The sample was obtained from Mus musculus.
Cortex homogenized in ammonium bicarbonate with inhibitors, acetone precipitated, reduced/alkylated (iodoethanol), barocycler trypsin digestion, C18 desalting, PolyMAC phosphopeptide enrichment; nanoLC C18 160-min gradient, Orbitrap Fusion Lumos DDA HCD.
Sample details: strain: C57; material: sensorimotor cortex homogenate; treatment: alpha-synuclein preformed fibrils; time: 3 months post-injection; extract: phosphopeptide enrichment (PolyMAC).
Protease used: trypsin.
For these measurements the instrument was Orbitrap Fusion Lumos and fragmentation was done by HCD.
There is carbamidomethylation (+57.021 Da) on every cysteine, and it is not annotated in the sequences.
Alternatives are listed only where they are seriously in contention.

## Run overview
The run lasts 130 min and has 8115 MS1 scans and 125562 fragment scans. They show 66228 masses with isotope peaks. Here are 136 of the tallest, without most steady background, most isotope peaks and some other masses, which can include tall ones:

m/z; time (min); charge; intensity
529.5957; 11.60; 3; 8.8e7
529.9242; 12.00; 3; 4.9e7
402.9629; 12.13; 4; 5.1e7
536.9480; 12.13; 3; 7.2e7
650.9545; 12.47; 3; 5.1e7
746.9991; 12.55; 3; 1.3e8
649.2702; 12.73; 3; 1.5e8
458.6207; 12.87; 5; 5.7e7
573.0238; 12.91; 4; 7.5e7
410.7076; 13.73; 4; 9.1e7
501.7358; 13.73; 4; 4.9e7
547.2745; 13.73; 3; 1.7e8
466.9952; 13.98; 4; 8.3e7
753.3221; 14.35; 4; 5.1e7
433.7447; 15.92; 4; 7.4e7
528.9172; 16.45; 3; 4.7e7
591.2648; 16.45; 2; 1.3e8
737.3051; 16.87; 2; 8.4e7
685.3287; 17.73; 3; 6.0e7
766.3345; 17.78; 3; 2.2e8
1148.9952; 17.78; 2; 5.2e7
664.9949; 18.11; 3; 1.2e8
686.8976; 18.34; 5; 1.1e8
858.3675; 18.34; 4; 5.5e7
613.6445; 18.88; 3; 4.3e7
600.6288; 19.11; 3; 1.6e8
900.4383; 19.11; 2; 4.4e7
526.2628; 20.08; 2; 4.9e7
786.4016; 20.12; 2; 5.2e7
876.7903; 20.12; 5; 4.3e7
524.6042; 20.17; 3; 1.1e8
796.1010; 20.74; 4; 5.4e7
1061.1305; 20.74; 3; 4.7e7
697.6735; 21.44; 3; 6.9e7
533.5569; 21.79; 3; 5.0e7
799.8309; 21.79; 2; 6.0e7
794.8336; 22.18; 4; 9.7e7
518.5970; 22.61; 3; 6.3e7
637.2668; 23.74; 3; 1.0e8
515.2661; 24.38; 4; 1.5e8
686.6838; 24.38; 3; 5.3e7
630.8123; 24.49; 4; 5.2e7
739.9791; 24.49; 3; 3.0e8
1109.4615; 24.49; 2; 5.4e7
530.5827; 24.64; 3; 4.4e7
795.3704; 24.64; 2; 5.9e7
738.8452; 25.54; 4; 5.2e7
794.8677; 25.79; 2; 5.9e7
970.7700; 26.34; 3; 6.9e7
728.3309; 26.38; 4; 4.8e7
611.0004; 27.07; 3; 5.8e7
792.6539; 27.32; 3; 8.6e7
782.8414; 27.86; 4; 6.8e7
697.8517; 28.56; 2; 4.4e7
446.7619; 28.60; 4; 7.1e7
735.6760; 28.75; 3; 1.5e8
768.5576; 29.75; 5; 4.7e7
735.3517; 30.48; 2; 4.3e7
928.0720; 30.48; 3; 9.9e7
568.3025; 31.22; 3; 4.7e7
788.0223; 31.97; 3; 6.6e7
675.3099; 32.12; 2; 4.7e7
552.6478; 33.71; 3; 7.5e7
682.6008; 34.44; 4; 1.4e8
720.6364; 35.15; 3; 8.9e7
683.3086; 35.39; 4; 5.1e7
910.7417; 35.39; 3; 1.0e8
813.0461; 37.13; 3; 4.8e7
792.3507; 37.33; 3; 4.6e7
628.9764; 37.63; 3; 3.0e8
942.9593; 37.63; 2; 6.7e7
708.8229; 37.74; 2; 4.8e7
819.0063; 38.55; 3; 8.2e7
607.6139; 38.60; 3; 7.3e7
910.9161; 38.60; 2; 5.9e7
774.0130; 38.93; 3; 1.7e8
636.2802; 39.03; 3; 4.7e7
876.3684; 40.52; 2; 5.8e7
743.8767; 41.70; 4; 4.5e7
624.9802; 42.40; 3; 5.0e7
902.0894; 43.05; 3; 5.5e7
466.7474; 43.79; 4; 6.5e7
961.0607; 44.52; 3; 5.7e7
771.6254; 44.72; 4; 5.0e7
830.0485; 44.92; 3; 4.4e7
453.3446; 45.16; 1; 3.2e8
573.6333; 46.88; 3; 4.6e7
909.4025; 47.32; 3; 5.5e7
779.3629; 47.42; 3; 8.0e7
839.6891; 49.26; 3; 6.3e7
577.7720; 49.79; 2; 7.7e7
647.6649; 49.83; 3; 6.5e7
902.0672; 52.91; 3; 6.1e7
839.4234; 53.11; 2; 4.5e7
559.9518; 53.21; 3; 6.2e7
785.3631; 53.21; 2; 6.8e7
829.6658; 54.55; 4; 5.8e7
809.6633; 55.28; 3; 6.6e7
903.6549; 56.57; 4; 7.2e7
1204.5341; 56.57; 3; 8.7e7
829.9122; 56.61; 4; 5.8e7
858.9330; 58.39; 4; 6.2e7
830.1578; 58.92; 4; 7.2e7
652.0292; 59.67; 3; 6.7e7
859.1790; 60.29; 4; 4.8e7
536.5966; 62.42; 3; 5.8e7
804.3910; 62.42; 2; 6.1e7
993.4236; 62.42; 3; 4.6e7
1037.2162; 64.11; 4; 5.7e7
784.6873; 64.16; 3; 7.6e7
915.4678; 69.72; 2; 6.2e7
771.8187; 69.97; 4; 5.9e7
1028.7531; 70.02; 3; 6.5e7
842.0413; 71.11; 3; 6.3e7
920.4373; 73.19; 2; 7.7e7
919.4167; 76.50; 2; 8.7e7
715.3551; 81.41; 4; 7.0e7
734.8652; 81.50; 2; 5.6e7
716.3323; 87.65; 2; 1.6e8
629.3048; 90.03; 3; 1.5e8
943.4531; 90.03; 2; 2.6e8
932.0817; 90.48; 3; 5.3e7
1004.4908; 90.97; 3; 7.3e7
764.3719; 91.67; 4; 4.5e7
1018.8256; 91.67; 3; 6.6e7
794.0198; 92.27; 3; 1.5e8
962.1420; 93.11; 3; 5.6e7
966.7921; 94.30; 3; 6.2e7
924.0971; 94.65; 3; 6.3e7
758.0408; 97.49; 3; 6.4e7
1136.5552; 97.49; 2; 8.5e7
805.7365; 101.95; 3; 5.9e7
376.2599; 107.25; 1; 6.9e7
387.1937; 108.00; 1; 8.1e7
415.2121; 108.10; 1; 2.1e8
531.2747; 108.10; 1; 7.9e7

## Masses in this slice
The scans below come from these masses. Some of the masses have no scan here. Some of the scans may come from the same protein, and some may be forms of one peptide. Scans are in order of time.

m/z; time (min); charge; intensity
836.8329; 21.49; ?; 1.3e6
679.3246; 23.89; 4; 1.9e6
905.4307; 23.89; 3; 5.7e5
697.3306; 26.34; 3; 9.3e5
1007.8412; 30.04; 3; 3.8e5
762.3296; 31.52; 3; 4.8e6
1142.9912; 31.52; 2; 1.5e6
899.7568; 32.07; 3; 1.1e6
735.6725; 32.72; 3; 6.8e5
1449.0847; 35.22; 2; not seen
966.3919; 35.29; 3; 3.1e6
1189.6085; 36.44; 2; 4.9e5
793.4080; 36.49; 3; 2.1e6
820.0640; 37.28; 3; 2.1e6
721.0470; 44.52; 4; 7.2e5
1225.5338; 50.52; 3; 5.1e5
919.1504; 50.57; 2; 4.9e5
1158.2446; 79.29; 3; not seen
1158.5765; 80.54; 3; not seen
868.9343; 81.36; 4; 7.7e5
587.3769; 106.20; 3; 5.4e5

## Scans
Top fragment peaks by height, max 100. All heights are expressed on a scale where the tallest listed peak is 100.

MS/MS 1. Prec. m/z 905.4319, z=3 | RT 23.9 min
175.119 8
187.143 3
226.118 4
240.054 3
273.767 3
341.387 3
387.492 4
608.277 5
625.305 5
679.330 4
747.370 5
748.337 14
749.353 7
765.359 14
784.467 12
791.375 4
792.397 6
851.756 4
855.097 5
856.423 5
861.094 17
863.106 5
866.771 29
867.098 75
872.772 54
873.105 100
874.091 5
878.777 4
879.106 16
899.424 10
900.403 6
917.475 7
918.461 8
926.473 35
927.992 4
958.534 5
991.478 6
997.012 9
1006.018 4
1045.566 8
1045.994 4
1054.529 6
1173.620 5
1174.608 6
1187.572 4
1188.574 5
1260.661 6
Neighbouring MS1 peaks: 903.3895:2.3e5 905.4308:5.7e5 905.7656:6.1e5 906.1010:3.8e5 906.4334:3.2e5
Putative peptide: QPQRDAS[+79.9663]PGRGSHSQSSSPGALTLGR (very likely)
From: Synapsin-1 (Syn1, O88935)
Interpreted peaks: y1 at 175.119 | y8 at 784.467 | y10 at 958.534 | y11 at 1045.566 | y12 at 1173.620 | y13 at 1260.661 | y19 2+ at 926.473 | b2 at 226.118 | b5 at 625.305 | y19-H2O 2+ at 917.475 | b5-NH3 at 608.277 | b7-H3PO4 at 765.359 | precursor-H3PO4 3+ at 872.772 | precursor-H2O 3+ at 899.424 | precursor-H3PO4 3+ iso1 at 873.105

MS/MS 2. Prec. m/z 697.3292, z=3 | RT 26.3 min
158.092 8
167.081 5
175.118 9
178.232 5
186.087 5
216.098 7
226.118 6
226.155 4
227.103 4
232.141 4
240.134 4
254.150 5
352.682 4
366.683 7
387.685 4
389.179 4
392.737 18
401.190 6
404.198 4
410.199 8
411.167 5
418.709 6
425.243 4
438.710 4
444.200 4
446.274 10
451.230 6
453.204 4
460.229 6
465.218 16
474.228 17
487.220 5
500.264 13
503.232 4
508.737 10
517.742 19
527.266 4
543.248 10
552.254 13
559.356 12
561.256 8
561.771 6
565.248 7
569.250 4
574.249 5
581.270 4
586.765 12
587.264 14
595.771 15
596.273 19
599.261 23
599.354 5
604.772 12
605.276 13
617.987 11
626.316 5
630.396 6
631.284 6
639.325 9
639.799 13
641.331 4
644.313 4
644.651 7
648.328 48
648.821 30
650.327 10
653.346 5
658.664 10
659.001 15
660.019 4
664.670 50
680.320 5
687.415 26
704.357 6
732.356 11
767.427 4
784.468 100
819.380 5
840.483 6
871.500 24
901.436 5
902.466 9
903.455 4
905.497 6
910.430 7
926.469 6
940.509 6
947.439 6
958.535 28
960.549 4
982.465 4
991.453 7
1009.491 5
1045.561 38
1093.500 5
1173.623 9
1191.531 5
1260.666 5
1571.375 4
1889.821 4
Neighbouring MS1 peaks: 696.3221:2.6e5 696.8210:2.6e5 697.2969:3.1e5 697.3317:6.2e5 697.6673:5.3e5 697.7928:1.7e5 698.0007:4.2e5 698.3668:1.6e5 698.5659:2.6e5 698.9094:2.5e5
Compared with scan 1, this peptide measures about 624.31 Da lighter. The peaks in common include that scan's y1, y8, y10, y11, y12, y13 and y19 2+.
Putative peptide: AS[+79.9663]PGRGSHSQSSSPGALTLGR (very likely)
From: Synapsin-1 (Syn1, O88935)
Interpreted peaks: y1 at 175.118 | y2 at 232.141 | y4 at 446.274 | y5 at 559.356 | y6 at 630.396 | y7 at 687.415 | y8 at 784.468 | y8 2+ at 392.737 | y9 at 871.500 | y10 at 958.535 | y11 at 1045.561 | y12 at 1173.623 | y13 at 1260.666 | y19 2+ at 926.469 | y19 3+ at 617.987 | y1-NH3 at 158.092 | b8-H3PO4 at 732.356 | b8-H3PO4 2+ at 366.683 | b9-H3PO4 at 819.380 | b9-H3PO4 2+ at 410.199 | b10-H3PO4 at 947.439 | b10-H3PO4 2+ at 474.228 | b11-H3PO4 2+ at 517.742 | b12-H3PO4 2+ at 561.256 | b13-H3PO4 2+ at 604.772 | precursor-H3PO4 3+ at 664.670 | SQ internal at 216.098 | PGA internal at 226.118 | b13-H3PO4 2+ iso1 at 605.276

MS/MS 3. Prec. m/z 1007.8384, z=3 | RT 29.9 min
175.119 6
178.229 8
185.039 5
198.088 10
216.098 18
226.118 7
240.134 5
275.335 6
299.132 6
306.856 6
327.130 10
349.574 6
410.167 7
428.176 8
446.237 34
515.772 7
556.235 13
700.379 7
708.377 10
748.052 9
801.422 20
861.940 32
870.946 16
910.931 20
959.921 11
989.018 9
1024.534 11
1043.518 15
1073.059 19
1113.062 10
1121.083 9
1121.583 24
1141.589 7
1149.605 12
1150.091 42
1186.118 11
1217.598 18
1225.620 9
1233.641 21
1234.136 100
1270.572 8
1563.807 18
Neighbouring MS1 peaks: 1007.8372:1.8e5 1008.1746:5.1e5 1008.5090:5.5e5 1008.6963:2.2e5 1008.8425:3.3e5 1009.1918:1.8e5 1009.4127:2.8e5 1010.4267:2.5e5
Putative peptide: [-17.0265]-QTSQQPAGPPAQQRPPPQGGPPQPGPGPQR (very likely)
From: Synapsin-1 (Syn1, O88935)
Interpreted peaks: y1 at 175.119 | y7 at 708.377 | y10 2+ at 515.772 | y16 at 1563.807 | y22 2+ at 1121.083 | y23 2+ at 1149.605 | y25 2+ at 1233.641 | b4 at 428.176 | b5 at 556.235 | b4-H2O at 410.167

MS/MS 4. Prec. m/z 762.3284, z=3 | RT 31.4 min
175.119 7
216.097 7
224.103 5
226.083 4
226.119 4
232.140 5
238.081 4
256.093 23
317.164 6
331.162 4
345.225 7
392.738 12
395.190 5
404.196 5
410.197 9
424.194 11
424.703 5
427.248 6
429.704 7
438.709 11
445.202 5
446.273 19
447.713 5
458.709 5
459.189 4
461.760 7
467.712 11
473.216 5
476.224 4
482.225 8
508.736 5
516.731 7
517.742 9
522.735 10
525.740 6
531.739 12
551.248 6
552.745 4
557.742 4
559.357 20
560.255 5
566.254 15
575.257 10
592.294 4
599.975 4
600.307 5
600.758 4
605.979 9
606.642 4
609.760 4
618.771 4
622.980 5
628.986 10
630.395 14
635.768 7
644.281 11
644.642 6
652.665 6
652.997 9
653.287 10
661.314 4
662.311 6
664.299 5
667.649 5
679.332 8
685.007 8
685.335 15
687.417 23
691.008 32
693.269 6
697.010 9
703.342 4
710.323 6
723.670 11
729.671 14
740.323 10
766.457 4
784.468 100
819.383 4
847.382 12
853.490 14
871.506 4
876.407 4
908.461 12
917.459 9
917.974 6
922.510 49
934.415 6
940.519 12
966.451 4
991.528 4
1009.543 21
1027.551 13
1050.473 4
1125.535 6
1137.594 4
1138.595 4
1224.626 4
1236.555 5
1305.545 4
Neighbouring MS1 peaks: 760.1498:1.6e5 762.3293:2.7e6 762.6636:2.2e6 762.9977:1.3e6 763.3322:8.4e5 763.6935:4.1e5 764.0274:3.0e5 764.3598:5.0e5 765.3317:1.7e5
Against scan 2, this peptide measures about 195.00 Da heavier. Recurring here: scan 2's y1, y2, y4, y5, y6, y7, y8 and y8 2+.
Putative peptide: DAS[+79.9663]PGRGSHSQSSS[+79.9663]PGALTLGR (near certain)
From: Synapsin-1 (Syn1, O88935)
Interpreted peaks: y1 at 175.119 | y2 at 232.140 | y3 at 345.225 | y4 at 446.273 | y5 at 559.357 | y6 at 630.395 | y7 at 687.417 | y8 at 784.468 | y8 2+ at 392.738 | y11 at 1125.535 | y19 2+ at 966.451 | y19 3+ at 644.642 | y8-H2O at 766.457 | y9-H3PO4 at 853.490 | y9-H3PO4 2+ at 427.248 | y10-H3PO4 at 940.519 | y11-H3PO4 at 1027.551 | b3-H3PO4 at 256.093 | b8-H3PO4 at 710.323 | b9-H3PO4 at 847.382 | b9-H3PO4 2+ at 424.194 | b10-H3PO4 at 934.415 | b10-H3PO4 2+ at 467.712 | b11-H3PO4 2+ at 531.739 | b12-H3PO4 2+ at 575.257 | b13-H3PO4 2+ at 618.771 | precursor-H3PO4 3+ at 729.671 | SQ internal at 216.097 | PGA internal at 226.119 | PGRGSH internal at 592.294

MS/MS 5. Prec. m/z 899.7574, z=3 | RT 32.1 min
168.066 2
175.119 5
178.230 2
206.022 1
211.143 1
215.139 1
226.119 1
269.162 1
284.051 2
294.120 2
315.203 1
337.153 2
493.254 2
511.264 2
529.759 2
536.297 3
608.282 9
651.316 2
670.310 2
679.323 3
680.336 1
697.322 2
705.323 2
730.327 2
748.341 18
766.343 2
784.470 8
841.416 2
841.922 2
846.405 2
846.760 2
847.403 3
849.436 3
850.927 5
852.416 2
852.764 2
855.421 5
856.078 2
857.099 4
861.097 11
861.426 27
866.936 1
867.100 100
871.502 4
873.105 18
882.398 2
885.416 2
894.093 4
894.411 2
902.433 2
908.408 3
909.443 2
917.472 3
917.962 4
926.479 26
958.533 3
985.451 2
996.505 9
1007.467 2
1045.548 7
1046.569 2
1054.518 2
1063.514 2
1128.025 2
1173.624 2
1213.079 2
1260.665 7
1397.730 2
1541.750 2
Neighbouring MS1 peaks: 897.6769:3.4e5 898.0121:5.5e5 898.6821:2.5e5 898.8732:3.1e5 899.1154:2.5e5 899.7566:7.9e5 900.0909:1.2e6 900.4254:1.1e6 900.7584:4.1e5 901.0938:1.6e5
Relative to scan 1, the neutral mass is about 17.02 Da lighter. The peaks in common include scan 1's y1, y8, y10, y12, y13 and y19 2+. Moved by the same mass: scan 1's b5 to 608.282.
Putative peptide: [-17.0265]-QPQRDAS[+79.9663]PGRGSHSQSSSPGALTLGR (near certain)
From: Synapsin-1 (Syn1, O88935)
Interpreted peaks: y1 at 175.119 | y8 at 784.470 | y9 at 871.502 | y10 at 958.533 | y12 at 1173.624 | y13 at 1260.665 | y14 at 1397.730 | y16 at 1541.750 | y17 2+ at 849.436 | y19 2+ at 926.479 | b3 at 337.153 | b4 at 493.254 | b5 at 608.282 | b6 at 679.323 | y19-H2O 2+ at 917.472 | y19-NH3 2+ at 917.962 | y21-H3PO4 2+ at 996.505 | b7-H3PO4 at 748.341 | b10-H3PO4 2+ at 529.759 | b13-H3PO4 2+ at 670.310 | b18-H3PO4 2+ at 908.408 | b20-H3PO4 2+ at 985.451 | b23-H3PO4 2+ at 1128.025 | b25-H3PO4 2+ at 1213.079 | precursor-H3PO4 3+ at 867.100 | precursor-NH3 3+ at 894.093 | LT internal at 215.139 | PQ internal at 226.119

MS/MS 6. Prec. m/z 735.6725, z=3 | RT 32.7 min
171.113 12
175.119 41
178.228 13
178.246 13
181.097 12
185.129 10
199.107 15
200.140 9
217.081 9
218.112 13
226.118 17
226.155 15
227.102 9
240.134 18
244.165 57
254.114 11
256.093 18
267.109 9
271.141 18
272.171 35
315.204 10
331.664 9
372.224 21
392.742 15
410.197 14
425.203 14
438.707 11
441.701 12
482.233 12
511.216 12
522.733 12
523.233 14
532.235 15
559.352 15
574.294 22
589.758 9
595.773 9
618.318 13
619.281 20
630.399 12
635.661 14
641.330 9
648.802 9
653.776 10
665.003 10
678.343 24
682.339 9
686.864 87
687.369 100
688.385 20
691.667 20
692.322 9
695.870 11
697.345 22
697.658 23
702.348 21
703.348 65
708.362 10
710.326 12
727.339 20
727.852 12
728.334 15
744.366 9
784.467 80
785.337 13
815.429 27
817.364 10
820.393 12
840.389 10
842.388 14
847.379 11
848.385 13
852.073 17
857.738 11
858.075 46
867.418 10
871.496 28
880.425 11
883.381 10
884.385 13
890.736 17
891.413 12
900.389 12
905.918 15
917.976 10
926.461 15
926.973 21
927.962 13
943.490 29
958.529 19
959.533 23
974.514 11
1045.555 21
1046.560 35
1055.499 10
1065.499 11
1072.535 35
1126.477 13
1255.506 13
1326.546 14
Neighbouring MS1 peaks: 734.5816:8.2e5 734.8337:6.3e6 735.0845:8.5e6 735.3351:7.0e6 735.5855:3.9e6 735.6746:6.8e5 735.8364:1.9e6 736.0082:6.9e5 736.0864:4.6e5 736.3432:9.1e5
Against scan 4, this peptide measures about 79.97 Da lighter. Recurring here: scan 4's y1, y5, y6, y8 and y8 2+. Shifted by that mass, divided by the ion's charge: that scan's y11 to 1045.555, y19 2+ to 926.461.
Putative peptide: DAS[+79.9663]PGRGSHSQSSSPGALTLGR (likely); DASPGRGSHS[+79.9663]QSSSPGALTLGR (long shot)
The doubt is over which residue is modified.
From: Synapsin-1 (Syn1, O88935)
Interpreted peaks (best match): y1 at 175.119 | y5 at 559.352 | y6 at 630.399 | y8 at 784.467 | y8 2+ at 392.742 | y9 at 871.496 | y10 at 958.529 | y11 at 1045.555 | y19 2+ at 926.461 | y19-NH3 2+ at 917.976 | b3-H3PO4 at 256.093 | b8-H3PO4 at 710.326 | b9-H3PO4 at 847.379

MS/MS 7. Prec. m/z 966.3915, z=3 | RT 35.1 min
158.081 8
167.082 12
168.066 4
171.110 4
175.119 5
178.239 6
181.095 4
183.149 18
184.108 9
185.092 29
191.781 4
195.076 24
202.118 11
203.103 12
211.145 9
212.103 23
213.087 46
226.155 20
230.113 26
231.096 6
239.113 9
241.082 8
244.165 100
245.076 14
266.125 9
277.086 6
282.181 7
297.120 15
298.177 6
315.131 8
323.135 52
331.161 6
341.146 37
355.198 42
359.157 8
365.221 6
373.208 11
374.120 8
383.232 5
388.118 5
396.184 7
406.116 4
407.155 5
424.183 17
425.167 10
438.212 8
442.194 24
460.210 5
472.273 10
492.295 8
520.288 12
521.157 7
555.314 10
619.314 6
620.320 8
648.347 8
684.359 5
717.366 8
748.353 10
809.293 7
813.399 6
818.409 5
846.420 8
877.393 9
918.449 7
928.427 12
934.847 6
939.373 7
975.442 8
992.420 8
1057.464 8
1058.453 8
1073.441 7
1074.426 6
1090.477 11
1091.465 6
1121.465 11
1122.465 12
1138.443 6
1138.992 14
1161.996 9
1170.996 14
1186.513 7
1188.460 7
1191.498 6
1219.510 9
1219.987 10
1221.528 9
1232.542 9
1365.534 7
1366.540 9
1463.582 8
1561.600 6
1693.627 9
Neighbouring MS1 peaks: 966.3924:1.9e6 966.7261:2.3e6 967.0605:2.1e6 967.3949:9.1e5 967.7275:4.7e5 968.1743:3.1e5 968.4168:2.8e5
Putative peptide: ETQT[+79.9663]PLATHQSEEDEEDEEM[+15.9949]VEPK (likely); ETQTPLATHQS[+79.9663]EEDEEDEEM[+15.9949]VEPK (long shot); ETQTPLAT[+79.9663]HQSEEDEEDEEM[+15.9949]VEPK (long shot)
The doubt is over which residue is modified.
From: Cytoplasmic dynein 1 intermediate chain 1 (Dync1i1, O88485)
Interpreted peaks (best match): y2 at 244.165 | y3 at 373.208 | y4 at 472.273 | y5 at 619.314 | y6 at 748.353 | y7 at 877.393 | y8 at 992.420 | y9 at 1121.465 | y11 at 1365.534 | y18 2+ at 1074.426 | b2 at 231.096 | b3 at 359.157 | y2-H2O at 226.155 | y3-H2O at 355.198 | y5-CH4SO at 555.314 | y6-CH4SO at 684.359 | y7-CH4SO at 813.399 | y8-CH4SO at 928.427 | y9-CH4SO at 1057.464 | y10-CH4SO at 1186.513 | y14-NH3 at 1693.627 | y19-NH3 2+ at 1122.465 | y20-NH3 2+ at 1170.996 | b2-H2O at 213.087 | b3-H2O at 341.146 | b4-H3PO4 at 442.194 | a2 at 203.103 | a3 at 331.161 | PLA internal at 282.181 | EED internal at 374.120 | ATHQ internal at 438.212 | PLATH internal at 520.288 | DEEM[+15.9949] internal at 521.157 | PLATHQ internal at 648.347 | y11 iso1 at 1366.540

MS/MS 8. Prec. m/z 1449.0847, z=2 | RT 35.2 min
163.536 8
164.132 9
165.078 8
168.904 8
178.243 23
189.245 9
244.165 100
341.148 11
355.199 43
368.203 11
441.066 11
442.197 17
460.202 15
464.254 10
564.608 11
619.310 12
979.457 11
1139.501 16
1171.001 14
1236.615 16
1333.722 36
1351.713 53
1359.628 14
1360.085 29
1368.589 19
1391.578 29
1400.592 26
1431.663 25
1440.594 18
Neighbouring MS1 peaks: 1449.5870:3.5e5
Putative peptide: ETQTPLATHQS[+79.9663]EEDEEDEEM[+15.9949]VEPK (long shot); ETQTPLAT[+79.9663]HQSEEDEEDEEM[+15.9949]VEPK (long shot)
The doubt is over which residue is modified.
From: Cytoplasmic dynein 1 intermediate chain 1 (Dync1i1, O88485), if the peptide is right
Interpreted peaks (best match): y2 at 244.165 | y5 at 619.310 | b4 at 460.202 | y3-H2O at 355.199 | b3-H2O at 341.148 | b4-H2O at 442.197 | precursor-NH3 2+ at 1440.594

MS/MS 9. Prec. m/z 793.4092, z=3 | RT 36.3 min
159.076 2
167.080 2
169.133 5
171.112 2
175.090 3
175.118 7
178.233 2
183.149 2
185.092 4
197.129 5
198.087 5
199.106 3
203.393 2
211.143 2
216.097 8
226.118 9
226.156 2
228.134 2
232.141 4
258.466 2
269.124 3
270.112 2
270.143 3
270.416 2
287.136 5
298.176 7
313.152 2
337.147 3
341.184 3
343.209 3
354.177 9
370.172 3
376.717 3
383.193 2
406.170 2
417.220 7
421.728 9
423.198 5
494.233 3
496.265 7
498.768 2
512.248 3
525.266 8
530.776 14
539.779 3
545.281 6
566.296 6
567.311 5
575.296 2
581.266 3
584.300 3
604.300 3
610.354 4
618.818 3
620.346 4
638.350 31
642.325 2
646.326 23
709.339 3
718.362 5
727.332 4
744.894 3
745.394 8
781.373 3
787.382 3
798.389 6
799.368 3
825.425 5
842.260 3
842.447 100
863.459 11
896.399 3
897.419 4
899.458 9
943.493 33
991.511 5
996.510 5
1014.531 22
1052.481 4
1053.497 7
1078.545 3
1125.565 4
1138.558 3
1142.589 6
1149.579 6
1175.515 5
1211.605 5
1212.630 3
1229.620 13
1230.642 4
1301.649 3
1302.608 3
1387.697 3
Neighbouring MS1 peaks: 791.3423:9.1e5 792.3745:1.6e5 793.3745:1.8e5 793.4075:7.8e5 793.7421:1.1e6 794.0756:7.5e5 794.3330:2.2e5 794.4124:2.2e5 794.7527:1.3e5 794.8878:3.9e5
Putative peptide: LPSPTAAPQQSASQATPVTQGQGR (near certain)
From: Synapsin-1 (Syn1, O88935)
Interpreted peaks: y1 at 175.118 | y2 at 232.141 | y4 at 417.220 | y5 at 545.281 | y6 at 646.326 | y7 at 745.394 | y8 at 842.447 | y8 2+ at 421.728 | y9 at 943.493 | y10 at 1014.531 | y11 at 1142.589 | y12 at 1229.620 | y14 at 1387.697 | b2 at 211.143 | b3 at 298.176 | b6 at 567.311 | b7 at 638.350 | b9 at 863.459 | b10 at 991.511 | b11 at 1078.545 | b12 at 1149.579 | y8-NH3 at 825.425 | y10-H2O at 996.510 | y10-H2O 2+ at 498.768 | y11-NH3 at 1125.565 | y12-H2O at 1211.605 | y13-NH3 2+ at 642.325 | b7-H2O at 620.346 | a2 at 183.149 | a7 at 610.354 | SA internal at 159.076 | PS-H2O internal at 167.080 | PV-CO internal at 169.133 | PT-CO internal at 171.112 | PS internal at 185.092 | PV internal at 197.129 | QS-H2O internal at 198.087 | PT internal at 199.106 | QS internal at 216.097 | PQ internal at 226.118 | QSA-H2O internal at 269.124 | PTA internal at 270.143 | QSA internal at 287.136 | PTAA internal at 341.184 | PQQ internal at 354.177 | PSPT internal at 383.193 | PQQSA internal at 512.248 | PSPTAA internal at 525.266 | PTAAPQ internal at 566.296

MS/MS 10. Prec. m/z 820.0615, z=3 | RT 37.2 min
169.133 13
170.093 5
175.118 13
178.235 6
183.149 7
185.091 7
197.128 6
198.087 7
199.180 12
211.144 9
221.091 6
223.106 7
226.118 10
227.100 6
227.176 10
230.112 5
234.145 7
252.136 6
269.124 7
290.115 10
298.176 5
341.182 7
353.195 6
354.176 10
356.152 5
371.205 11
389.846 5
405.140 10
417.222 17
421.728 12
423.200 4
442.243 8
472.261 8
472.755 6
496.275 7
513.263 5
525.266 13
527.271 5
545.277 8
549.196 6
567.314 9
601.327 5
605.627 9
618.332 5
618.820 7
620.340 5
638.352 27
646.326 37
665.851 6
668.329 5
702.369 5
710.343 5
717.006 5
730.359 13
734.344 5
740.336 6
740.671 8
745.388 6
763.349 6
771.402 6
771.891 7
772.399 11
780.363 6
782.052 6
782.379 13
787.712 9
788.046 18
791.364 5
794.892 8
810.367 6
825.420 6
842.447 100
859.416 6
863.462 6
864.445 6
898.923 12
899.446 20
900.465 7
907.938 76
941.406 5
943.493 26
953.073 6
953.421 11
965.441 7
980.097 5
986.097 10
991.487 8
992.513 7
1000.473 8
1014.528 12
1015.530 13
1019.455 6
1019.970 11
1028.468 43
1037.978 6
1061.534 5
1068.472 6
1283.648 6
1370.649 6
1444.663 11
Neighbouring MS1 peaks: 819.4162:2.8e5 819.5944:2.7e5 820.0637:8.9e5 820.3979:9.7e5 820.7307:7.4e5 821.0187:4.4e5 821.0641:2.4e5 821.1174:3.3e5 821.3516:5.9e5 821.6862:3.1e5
Relative to scan 9, the neutral mass is about 79.96 Da heavier. Shared peaks include that scan's y4, y5, y6, y7, y8, y8 2+, y9 and y10.
Putative peptide: LPSPTAAPQQSAS[+79.9663]QATPVTQGQGR (toss-up); LPSPTAAPQQS[+79.9663]ASQATPVTQGQGR (toss-up)
The doubt is over which residue is modified.
From: Synapsin-1 (Syn1, O88935)
Interpreted peaks (best match): y1 at 175.118 | y4 at 417.222 | y5 at 545.277 | y6 at 646.326 | y7 at 745.388 | y8 at 842.447 | y8 2+ at 421.728 | y9 at 943.493 | y10 at 1014.528 | y14 2+ at 734.344 | b2 at 211.144 | b3 at 298.176 | b5 at 496.275 | b6 at 567.314 | b7 at 638.352 | b9 at 863.462 | b14 at 1444.663 | y8-NH3 at 825.420 | b7-H2O at 620.340 | b11-NH3 at 1061.534 | a2 at 183.149 | PTAA internal at 341.182 | PQQ internal at 354.176 | PSPTAA internal at 525.266 | y10 iso1 at 1015.530

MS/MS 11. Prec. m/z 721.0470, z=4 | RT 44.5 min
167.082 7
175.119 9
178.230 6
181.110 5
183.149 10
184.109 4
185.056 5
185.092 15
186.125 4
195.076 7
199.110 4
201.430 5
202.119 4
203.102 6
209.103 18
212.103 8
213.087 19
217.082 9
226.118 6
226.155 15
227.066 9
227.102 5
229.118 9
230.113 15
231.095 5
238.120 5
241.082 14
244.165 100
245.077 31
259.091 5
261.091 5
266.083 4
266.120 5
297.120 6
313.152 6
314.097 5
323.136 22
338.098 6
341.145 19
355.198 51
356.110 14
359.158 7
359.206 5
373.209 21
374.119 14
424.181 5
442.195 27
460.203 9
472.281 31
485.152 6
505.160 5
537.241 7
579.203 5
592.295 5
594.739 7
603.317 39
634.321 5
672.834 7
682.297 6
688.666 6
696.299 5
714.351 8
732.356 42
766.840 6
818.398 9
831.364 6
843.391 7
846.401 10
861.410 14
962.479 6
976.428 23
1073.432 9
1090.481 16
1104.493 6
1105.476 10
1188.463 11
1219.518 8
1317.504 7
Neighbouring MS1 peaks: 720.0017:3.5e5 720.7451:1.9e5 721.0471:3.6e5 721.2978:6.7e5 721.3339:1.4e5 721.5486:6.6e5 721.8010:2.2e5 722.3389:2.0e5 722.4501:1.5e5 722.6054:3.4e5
Putative peptide: ETQTPLATHQS[+79.9663]EEDEEDEEMVEPK (toss-up); ETQTPLAT[+79.9663]HQSEEDEEDEEMVEPK (long shot); ETQT[+79.9663]PLATHQSEEDEEDEEMVEPK (long shot)
The doubt is over which residue is modified.
From: Cytoplasmic dynein 1 intermediate chain 1 (Dync1i1, O88485)
Interpreted peaks (best match): y2 at 244.165 | y3 at 373.209 | y4 at 472.281 | y5 at 603.317 | y6 at 732.356 | y7 at 861.410 | y8 at 976.428 | y9 at 1105.476 | b2 at 231.095 | b3 at 359.158 | b4 at 460.203 | y2-H2O at 226.155 | y3-H2O at 355.198 | y6-H2O at 714.351 | y7-H2O at 843.391 | y22-NH3 2+ at 1317.504 | b2-H2O at 213.087 | b3-H2O at 341.145 | b4-H2O at 442.195 | a2 at 203.102 | TQ-CO internal at 202.119 | TQ-H2O internal at 212.103 | ED-CO internal at 217.082 | ED-H2O internal at 227.066 | EP internal at 227.102 | VE internal at 229.118 | TQ internal at 230.113 | EE-H2O internal at 241.082 | ED internal at 245.077 | EE internal at 259.091 | EM internal at 261.091 | EED-H2O internal at 356.110 | EED internal at 374.119 | DEEM internal at 505.160

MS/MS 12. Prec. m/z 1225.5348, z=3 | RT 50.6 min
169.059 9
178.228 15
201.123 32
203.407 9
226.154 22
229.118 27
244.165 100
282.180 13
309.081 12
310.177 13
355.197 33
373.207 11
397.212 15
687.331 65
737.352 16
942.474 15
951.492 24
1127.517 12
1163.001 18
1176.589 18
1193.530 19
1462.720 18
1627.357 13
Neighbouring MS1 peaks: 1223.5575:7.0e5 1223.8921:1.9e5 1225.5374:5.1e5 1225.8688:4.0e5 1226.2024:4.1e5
Putative peptide: EVVSYSKETQT[+79.9663]PLATHQSEEDEEDEEMVEPK isolated at M+1 (long shot); EVVSYS[+79.9663]KETQTPLATHQSEEDEEDEEMVEPK isolated at M+1 (long shot); EVVSYSKETQTPLATHQS[+79.9663]EEDEEDEEMVEPK isolated at M+1 (long shot); EVVS[+79.9663]YSKETQTPLATHQSEEDEEDEEMVEPK isolated at M+1 (long shot)
The doubt is over which residue is modified.
From: Cytoplasmic dynein 1 intermediate chain 1 (Dync1i1, O88485), if the peptide is right
Interpreted peaks (best match): y2 at 244.165 | y3 at 373.207 | b2 at 229.118 | b7 2+ at 397.212 | y2-H2O at 226.154 | y3-H2O at 355.197 | b3-H2O at 310.177 | a2 at 201.123 | PLA internal at 282.180

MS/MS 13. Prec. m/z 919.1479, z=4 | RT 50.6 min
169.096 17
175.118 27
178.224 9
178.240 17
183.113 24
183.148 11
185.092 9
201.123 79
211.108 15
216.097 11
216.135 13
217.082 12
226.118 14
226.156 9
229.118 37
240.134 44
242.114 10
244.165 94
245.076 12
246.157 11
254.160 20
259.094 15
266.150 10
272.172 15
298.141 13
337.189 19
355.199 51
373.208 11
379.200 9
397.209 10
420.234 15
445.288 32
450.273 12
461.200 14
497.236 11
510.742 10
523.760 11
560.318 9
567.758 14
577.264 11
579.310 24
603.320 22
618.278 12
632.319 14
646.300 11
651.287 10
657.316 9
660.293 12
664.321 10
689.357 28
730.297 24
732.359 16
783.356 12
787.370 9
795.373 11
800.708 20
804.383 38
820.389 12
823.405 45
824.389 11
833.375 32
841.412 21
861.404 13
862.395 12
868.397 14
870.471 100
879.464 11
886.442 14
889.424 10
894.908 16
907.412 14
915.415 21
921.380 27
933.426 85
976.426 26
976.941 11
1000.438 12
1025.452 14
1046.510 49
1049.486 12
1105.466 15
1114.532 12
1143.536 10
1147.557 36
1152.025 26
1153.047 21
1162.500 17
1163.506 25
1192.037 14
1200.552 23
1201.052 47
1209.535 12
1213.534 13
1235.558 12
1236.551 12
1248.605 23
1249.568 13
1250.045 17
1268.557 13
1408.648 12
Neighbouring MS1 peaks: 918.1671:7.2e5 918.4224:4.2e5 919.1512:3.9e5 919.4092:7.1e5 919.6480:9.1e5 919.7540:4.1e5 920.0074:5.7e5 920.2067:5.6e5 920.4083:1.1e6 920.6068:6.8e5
Putative peptide: EVVS[+79.9663]YSKETQTPLATHQSEEDEEDEEMVEPK (long shot); EVVSY[+79.9663]SKETQTPLATHQSEEDEEDEEMVEPK (long shot); EVVSYS[+79.9663]KETQTPLATHQSEEDEEDEEMVEPK (long shot); EVVSYSKETQTPLATHQS[+79.9663]EEDEEDEEMVEPK (long shot)
The doubt is over which residue is modified.
From: Cytoplasmic dynein 1 intermediate chain 1 (Dync1i1, O88485), if the peptide is right
Interpreted peaks (best match): y2 at 244.165 | y3 at 373.208 | y5 at 603.320 | y6 at 732.359 | y7 at 861.404 | y8 at 976.426 | y9 at 1105.466 | b2 at 229.118 | y2-H2O at 226.156 | y3-H2O at 355.199 | y20-H2O 2+ at 1162.500 | b2-H2O at 211.108 | b4-H3PO4 at 397.209 | b18-NH3 2+ at 1025.452 | a2 at 201.123 | YSK internal at 379.200

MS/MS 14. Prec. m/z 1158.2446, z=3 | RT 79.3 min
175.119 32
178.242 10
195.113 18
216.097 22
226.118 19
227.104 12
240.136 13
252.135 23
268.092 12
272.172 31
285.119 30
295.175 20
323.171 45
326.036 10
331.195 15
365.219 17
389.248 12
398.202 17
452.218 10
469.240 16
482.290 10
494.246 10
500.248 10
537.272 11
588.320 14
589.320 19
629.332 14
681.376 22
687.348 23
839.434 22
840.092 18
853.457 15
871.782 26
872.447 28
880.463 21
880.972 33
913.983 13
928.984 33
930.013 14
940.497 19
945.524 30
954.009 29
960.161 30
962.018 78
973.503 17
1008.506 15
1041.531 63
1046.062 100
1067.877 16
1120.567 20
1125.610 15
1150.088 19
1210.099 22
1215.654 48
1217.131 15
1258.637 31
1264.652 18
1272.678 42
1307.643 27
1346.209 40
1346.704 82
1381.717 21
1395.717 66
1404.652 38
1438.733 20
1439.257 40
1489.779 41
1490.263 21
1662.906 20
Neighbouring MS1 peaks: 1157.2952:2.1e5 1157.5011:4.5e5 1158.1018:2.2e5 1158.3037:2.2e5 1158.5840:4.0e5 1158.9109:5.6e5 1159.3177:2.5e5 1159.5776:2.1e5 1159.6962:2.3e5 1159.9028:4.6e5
Putative peptide: SQS[+79.9663]LTNAFNLPEPAPPRPSLSQDEVKAETIR (likely); SQSLT[+79.9663]NAFNLPEPAPPRPSLSQDEVKAETIR (long shot); S[+79.9663]QSLTNAFNLPEPAPPRPSLSQDEVKAETIR (long shot)
The doubt is over which residue is modified.
From: Synapsin-1 (Syn1, O88935)
Interpreted peaks (best match): y1 at 175.119 | y3 at 389.248 | y5 at 589.320 | y8 at 945.524 | y17 2+ at 962.018 | y19 2+ at 1046.062 | y22 2+ at 1215.654 | y23 2+ at 1272.678 | y24 2+ at 1346.209 | y25 2+ at 1381.717 | y26 2+ at 1438.733 | b2 at 216.097 | y11-NH3 at 1258.637 | y11-H2O 2+ at 629.332 | y21-H2O 2+ at 1150.088 | b3-H3PO4 at 285.119 | b4-H3PO4 at 398.202 | y24 2+ iso1 at 1346.704

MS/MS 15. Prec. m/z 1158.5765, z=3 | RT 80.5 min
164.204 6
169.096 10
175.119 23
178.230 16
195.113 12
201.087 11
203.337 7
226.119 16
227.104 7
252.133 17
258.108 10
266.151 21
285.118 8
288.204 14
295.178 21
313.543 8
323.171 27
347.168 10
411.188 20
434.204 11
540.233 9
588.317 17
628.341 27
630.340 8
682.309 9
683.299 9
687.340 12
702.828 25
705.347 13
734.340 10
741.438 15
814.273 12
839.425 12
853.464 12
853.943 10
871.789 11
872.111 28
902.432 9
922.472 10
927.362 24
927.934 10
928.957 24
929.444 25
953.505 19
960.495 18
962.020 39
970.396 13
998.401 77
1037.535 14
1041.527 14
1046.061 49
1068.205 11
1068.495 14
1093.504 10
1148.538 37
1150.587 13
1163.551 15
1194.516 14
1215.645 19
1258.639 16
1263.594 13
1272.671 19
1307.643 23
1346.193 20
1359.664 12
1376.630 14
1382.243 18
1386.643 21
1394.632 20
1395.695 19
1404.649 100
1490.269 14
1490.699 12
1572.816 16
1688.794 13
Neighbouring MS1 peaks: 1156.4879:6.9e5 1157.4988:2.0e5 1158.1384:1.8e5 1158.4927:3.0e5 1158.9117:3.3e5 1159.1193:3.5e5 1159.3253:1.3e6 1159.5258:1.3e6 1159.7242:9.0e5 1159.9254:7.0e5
Putative peptide: S[+79.9663]QSLTNAFNLPEPAPPRPSLSQDEVKAETIR isolated at M+1 (toss-up); SQS[+79.9663]LTNAFNLPEPAPPRPSLSQDEVKAETIR isolated at M+1 (long shot); SQSLT[+79.9663]NAFNLPEPAPPRPSLSQDEVKAETIR isolated at M+1 (long shot); S[+79.9663]QSLTN[+0.9840]AFNLPEPAPPRPSLSQDEVKAETIR (long shot)
From: Synapsin-1 (Syn1, O88935)
Interpreted peaks (best match): y1 at 175.119 | y2 at 288.204 | y14 at 1572.816 | y17 2+ at 962.020 | y19 2+ at 1046.061 | y22 2+ at 1215.645 | y23 2+ at 1272.671 | y24 2+ at 1346.193 | y11-NH3 at 1258.639 | y17-NH3 2+ at 953.505 | y19-NH3 2+ at 1037.535 | y21-NH3 2+ at 1150.587 | b3-H3PO4 at 285.118 | PAP internal at 266.151 | TNAF internal at 434.204

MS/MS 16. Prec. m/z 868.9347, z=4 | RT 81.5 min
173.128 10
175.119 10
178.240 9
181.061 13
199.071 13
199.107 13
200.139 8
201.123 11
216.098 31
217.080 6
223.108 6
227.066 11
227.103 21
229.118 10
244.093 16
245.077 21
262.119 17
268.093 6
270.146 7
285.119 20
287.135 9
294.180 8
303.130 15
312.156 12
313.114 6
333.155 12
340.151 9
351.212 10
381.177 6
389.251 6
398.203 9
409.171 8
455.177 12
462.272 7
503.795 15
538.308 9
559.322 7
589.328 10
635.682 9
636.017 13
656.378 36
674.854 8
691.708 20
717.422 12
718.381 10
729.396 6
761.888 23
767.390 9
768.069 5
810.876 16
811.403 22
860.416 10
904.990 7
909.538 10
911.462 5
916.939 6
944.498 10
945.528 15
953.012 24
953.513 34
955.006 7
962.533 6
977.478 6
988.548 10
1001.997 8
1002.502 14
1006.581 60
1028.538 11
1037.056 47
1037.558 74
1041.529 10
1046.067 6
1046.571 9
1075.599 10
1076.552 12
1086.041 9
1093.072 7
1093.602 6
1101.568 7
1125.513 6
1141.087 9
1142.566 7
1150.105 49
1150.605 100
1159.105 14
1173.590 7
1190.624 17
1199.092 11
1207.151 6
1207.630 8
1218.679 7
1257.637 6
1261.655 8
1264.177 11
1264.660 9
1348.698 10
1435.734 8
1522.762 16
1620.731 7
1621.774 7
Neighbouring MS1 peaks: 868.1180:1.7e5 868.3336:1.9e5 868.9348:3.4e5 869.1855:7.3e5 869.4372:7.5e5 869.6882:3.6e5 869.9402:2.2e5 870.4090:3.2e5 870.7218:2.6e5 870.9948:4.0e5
Putative peptide: SQSLTNAFNLPEPAPPRPSLS[+79.9663]QDEVKAETIR (likely); SQSLTNAFNLPEPAPPRPS[+79.9663]LSQDEVKAETIR (long shot)
The doubt is over which residue is modified.
From: Synapsin-1 (Syn1, O88935)
Interpreted peaks (best match): y1 at 175.119 | y3 at 389.251 | y5 at 589.328 | y6 at 717.422 | y8 at 945.528 | y17 2+ at 1001.997 | y19 2+ at 1086.041 | y20 3+ at 767.390 | y21 2+ at 1199.092 | b2 at 216.098 | b3 at 303.130 | b10 at 1076.552 | b11 at 1173.590 | y11-H3PO4 at 1257.637 | y13-H3PO4 2+ at 729.396 | y17-H3PO4 2+ at 953.012 | y18-H3PO4 2+ at 988.548 | y19-H3PO4 2+ at 1037.056 | y20-H3PO4 2+ at 1101.568 | y21-H3PO4 2+ at 1150.105 | b2-NH3 at 199.071 | b3-H2O at 285.119 | b4-H2O at 398.203 | TNA internal at 287.135 | NAF internal at 333.155 | PPR internal at 351.212 | y17-H3PO4 2+ iso1 at 953.513 | y17 2+ iso1 at 1002.502 | y19-H3PO4 2+ iso1 at 1037.558 | y21-H3PO4 2+ iso1 at 1150.605

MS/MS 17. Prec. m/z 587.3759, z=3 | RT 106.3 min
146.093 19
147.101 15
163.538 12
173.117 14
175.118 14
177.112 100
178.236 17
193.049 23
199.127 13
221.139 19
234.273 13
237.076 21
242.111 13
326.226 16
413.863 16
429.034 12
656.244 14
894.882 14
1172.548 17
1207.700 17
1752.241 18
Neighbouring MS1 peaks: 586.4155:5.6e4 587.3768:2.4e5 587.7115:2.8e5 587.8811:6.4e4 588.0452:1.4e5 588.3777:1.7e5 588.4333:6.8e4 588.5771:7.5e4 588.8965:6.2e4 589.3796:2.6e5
Putative peptide: no peptide assigned

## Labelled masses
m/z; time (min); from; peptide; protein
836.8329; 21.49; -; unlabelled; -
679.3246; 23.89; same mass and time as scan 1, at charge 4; QPQRDAS[+79.9663]PGRGSHSQSSSPGALTLGR; Syn1
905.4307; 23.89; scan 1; QPQRDAS[+79.9663]PGRGSHSQSSSPGALTLGR; Syn1
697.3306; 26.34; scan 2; AS[+79.9663]PGRGSHSQSSSPGALTLGR; Syn1
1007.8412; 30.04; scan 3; [-17.0265]-QTSQQPAGPPAQQRPPPQGGPPQPGPGPQR; Syn1
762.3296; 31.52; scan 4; DAS[+79.9663]PGRGSHSQSSS[+79.9663]PGALTLGR; Syn1
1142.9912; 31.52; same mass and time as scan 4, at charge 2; DAS[+79.9663]PGRGSHSQSSS[+79.9663]PGALTLGR; Syn1
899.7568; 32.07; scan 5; [-17.0265]-QPQRDAS[+79.9663]PGRGSHSQSSSPGALTLGR; Syn1
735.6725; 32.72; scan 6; DAS[+79.9663]PGRGSHSQSSSPGALTLGR (site uncertain); Syn1
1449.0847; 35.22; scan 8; ETQTPLATHQS[+79.9663]EEDEEDEEM[+15.9949]VEPK (only a guess); Dync1i1, if the peptide is right
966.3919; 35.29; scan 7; ETQT[+79.9663]PLATHQSEEDEEDEEM[+15.9949]VEPK (site uncertain); Dync1i1
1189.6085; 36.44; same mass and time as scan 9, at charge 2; LPSPTAAPQQSASQATPVTQGQGR; Syn1
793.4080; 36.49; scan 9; LPSPTAAPQQSASQATPVTQGQGR; Syn1
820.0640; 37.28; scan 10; LPSPTAAPQQSAS[+79.9663]QATPVTQGQGR (site uncertain); Syn1
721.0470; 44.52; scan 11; ETQTPLATHQS[+79.9663]EEDEEDEEMVEPK (site uncertain); Dync1i1
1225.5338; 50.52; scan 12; EVVSYSKETQT[+79.9663]PLATHQSEEDEEDEEMVEPK isolated at M+1 (only a guess); Dync1i1, if the peptide is right
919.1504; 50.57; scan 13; EVVS[+79.9663]YSKETQTPLATHQSEEDEEDEEMVEPK (only a guess); Dync1i1, if the peptide is right
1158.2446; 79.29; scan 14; SQS[+79.9663]LTNAFNLPEPAPPRPSLSQDEVKAETIR (site uncertain); Syn1
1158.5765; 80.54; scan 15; S[+79.9663]QSLTNAFNLPEPAPPRPSLSQDEVKAETIR isolated at M+1 (modification uncertain); Syn1
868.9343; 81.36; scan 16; SQSLTNAFNLPEPAPPRPSLS[+79.9663]QDEVKAETIR (site uncertain); Syn1
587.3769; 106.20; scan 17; unlabelled; -

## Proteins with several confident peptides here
- Scans 1, 2, 3, 4, 5, 6, 9, 10, 14, 15 and 16: 6 peptides of Synapsin-1 (Syn1, O88935). These scans cover residues 421-476, 508-531 and 664-694 of its 706 residues.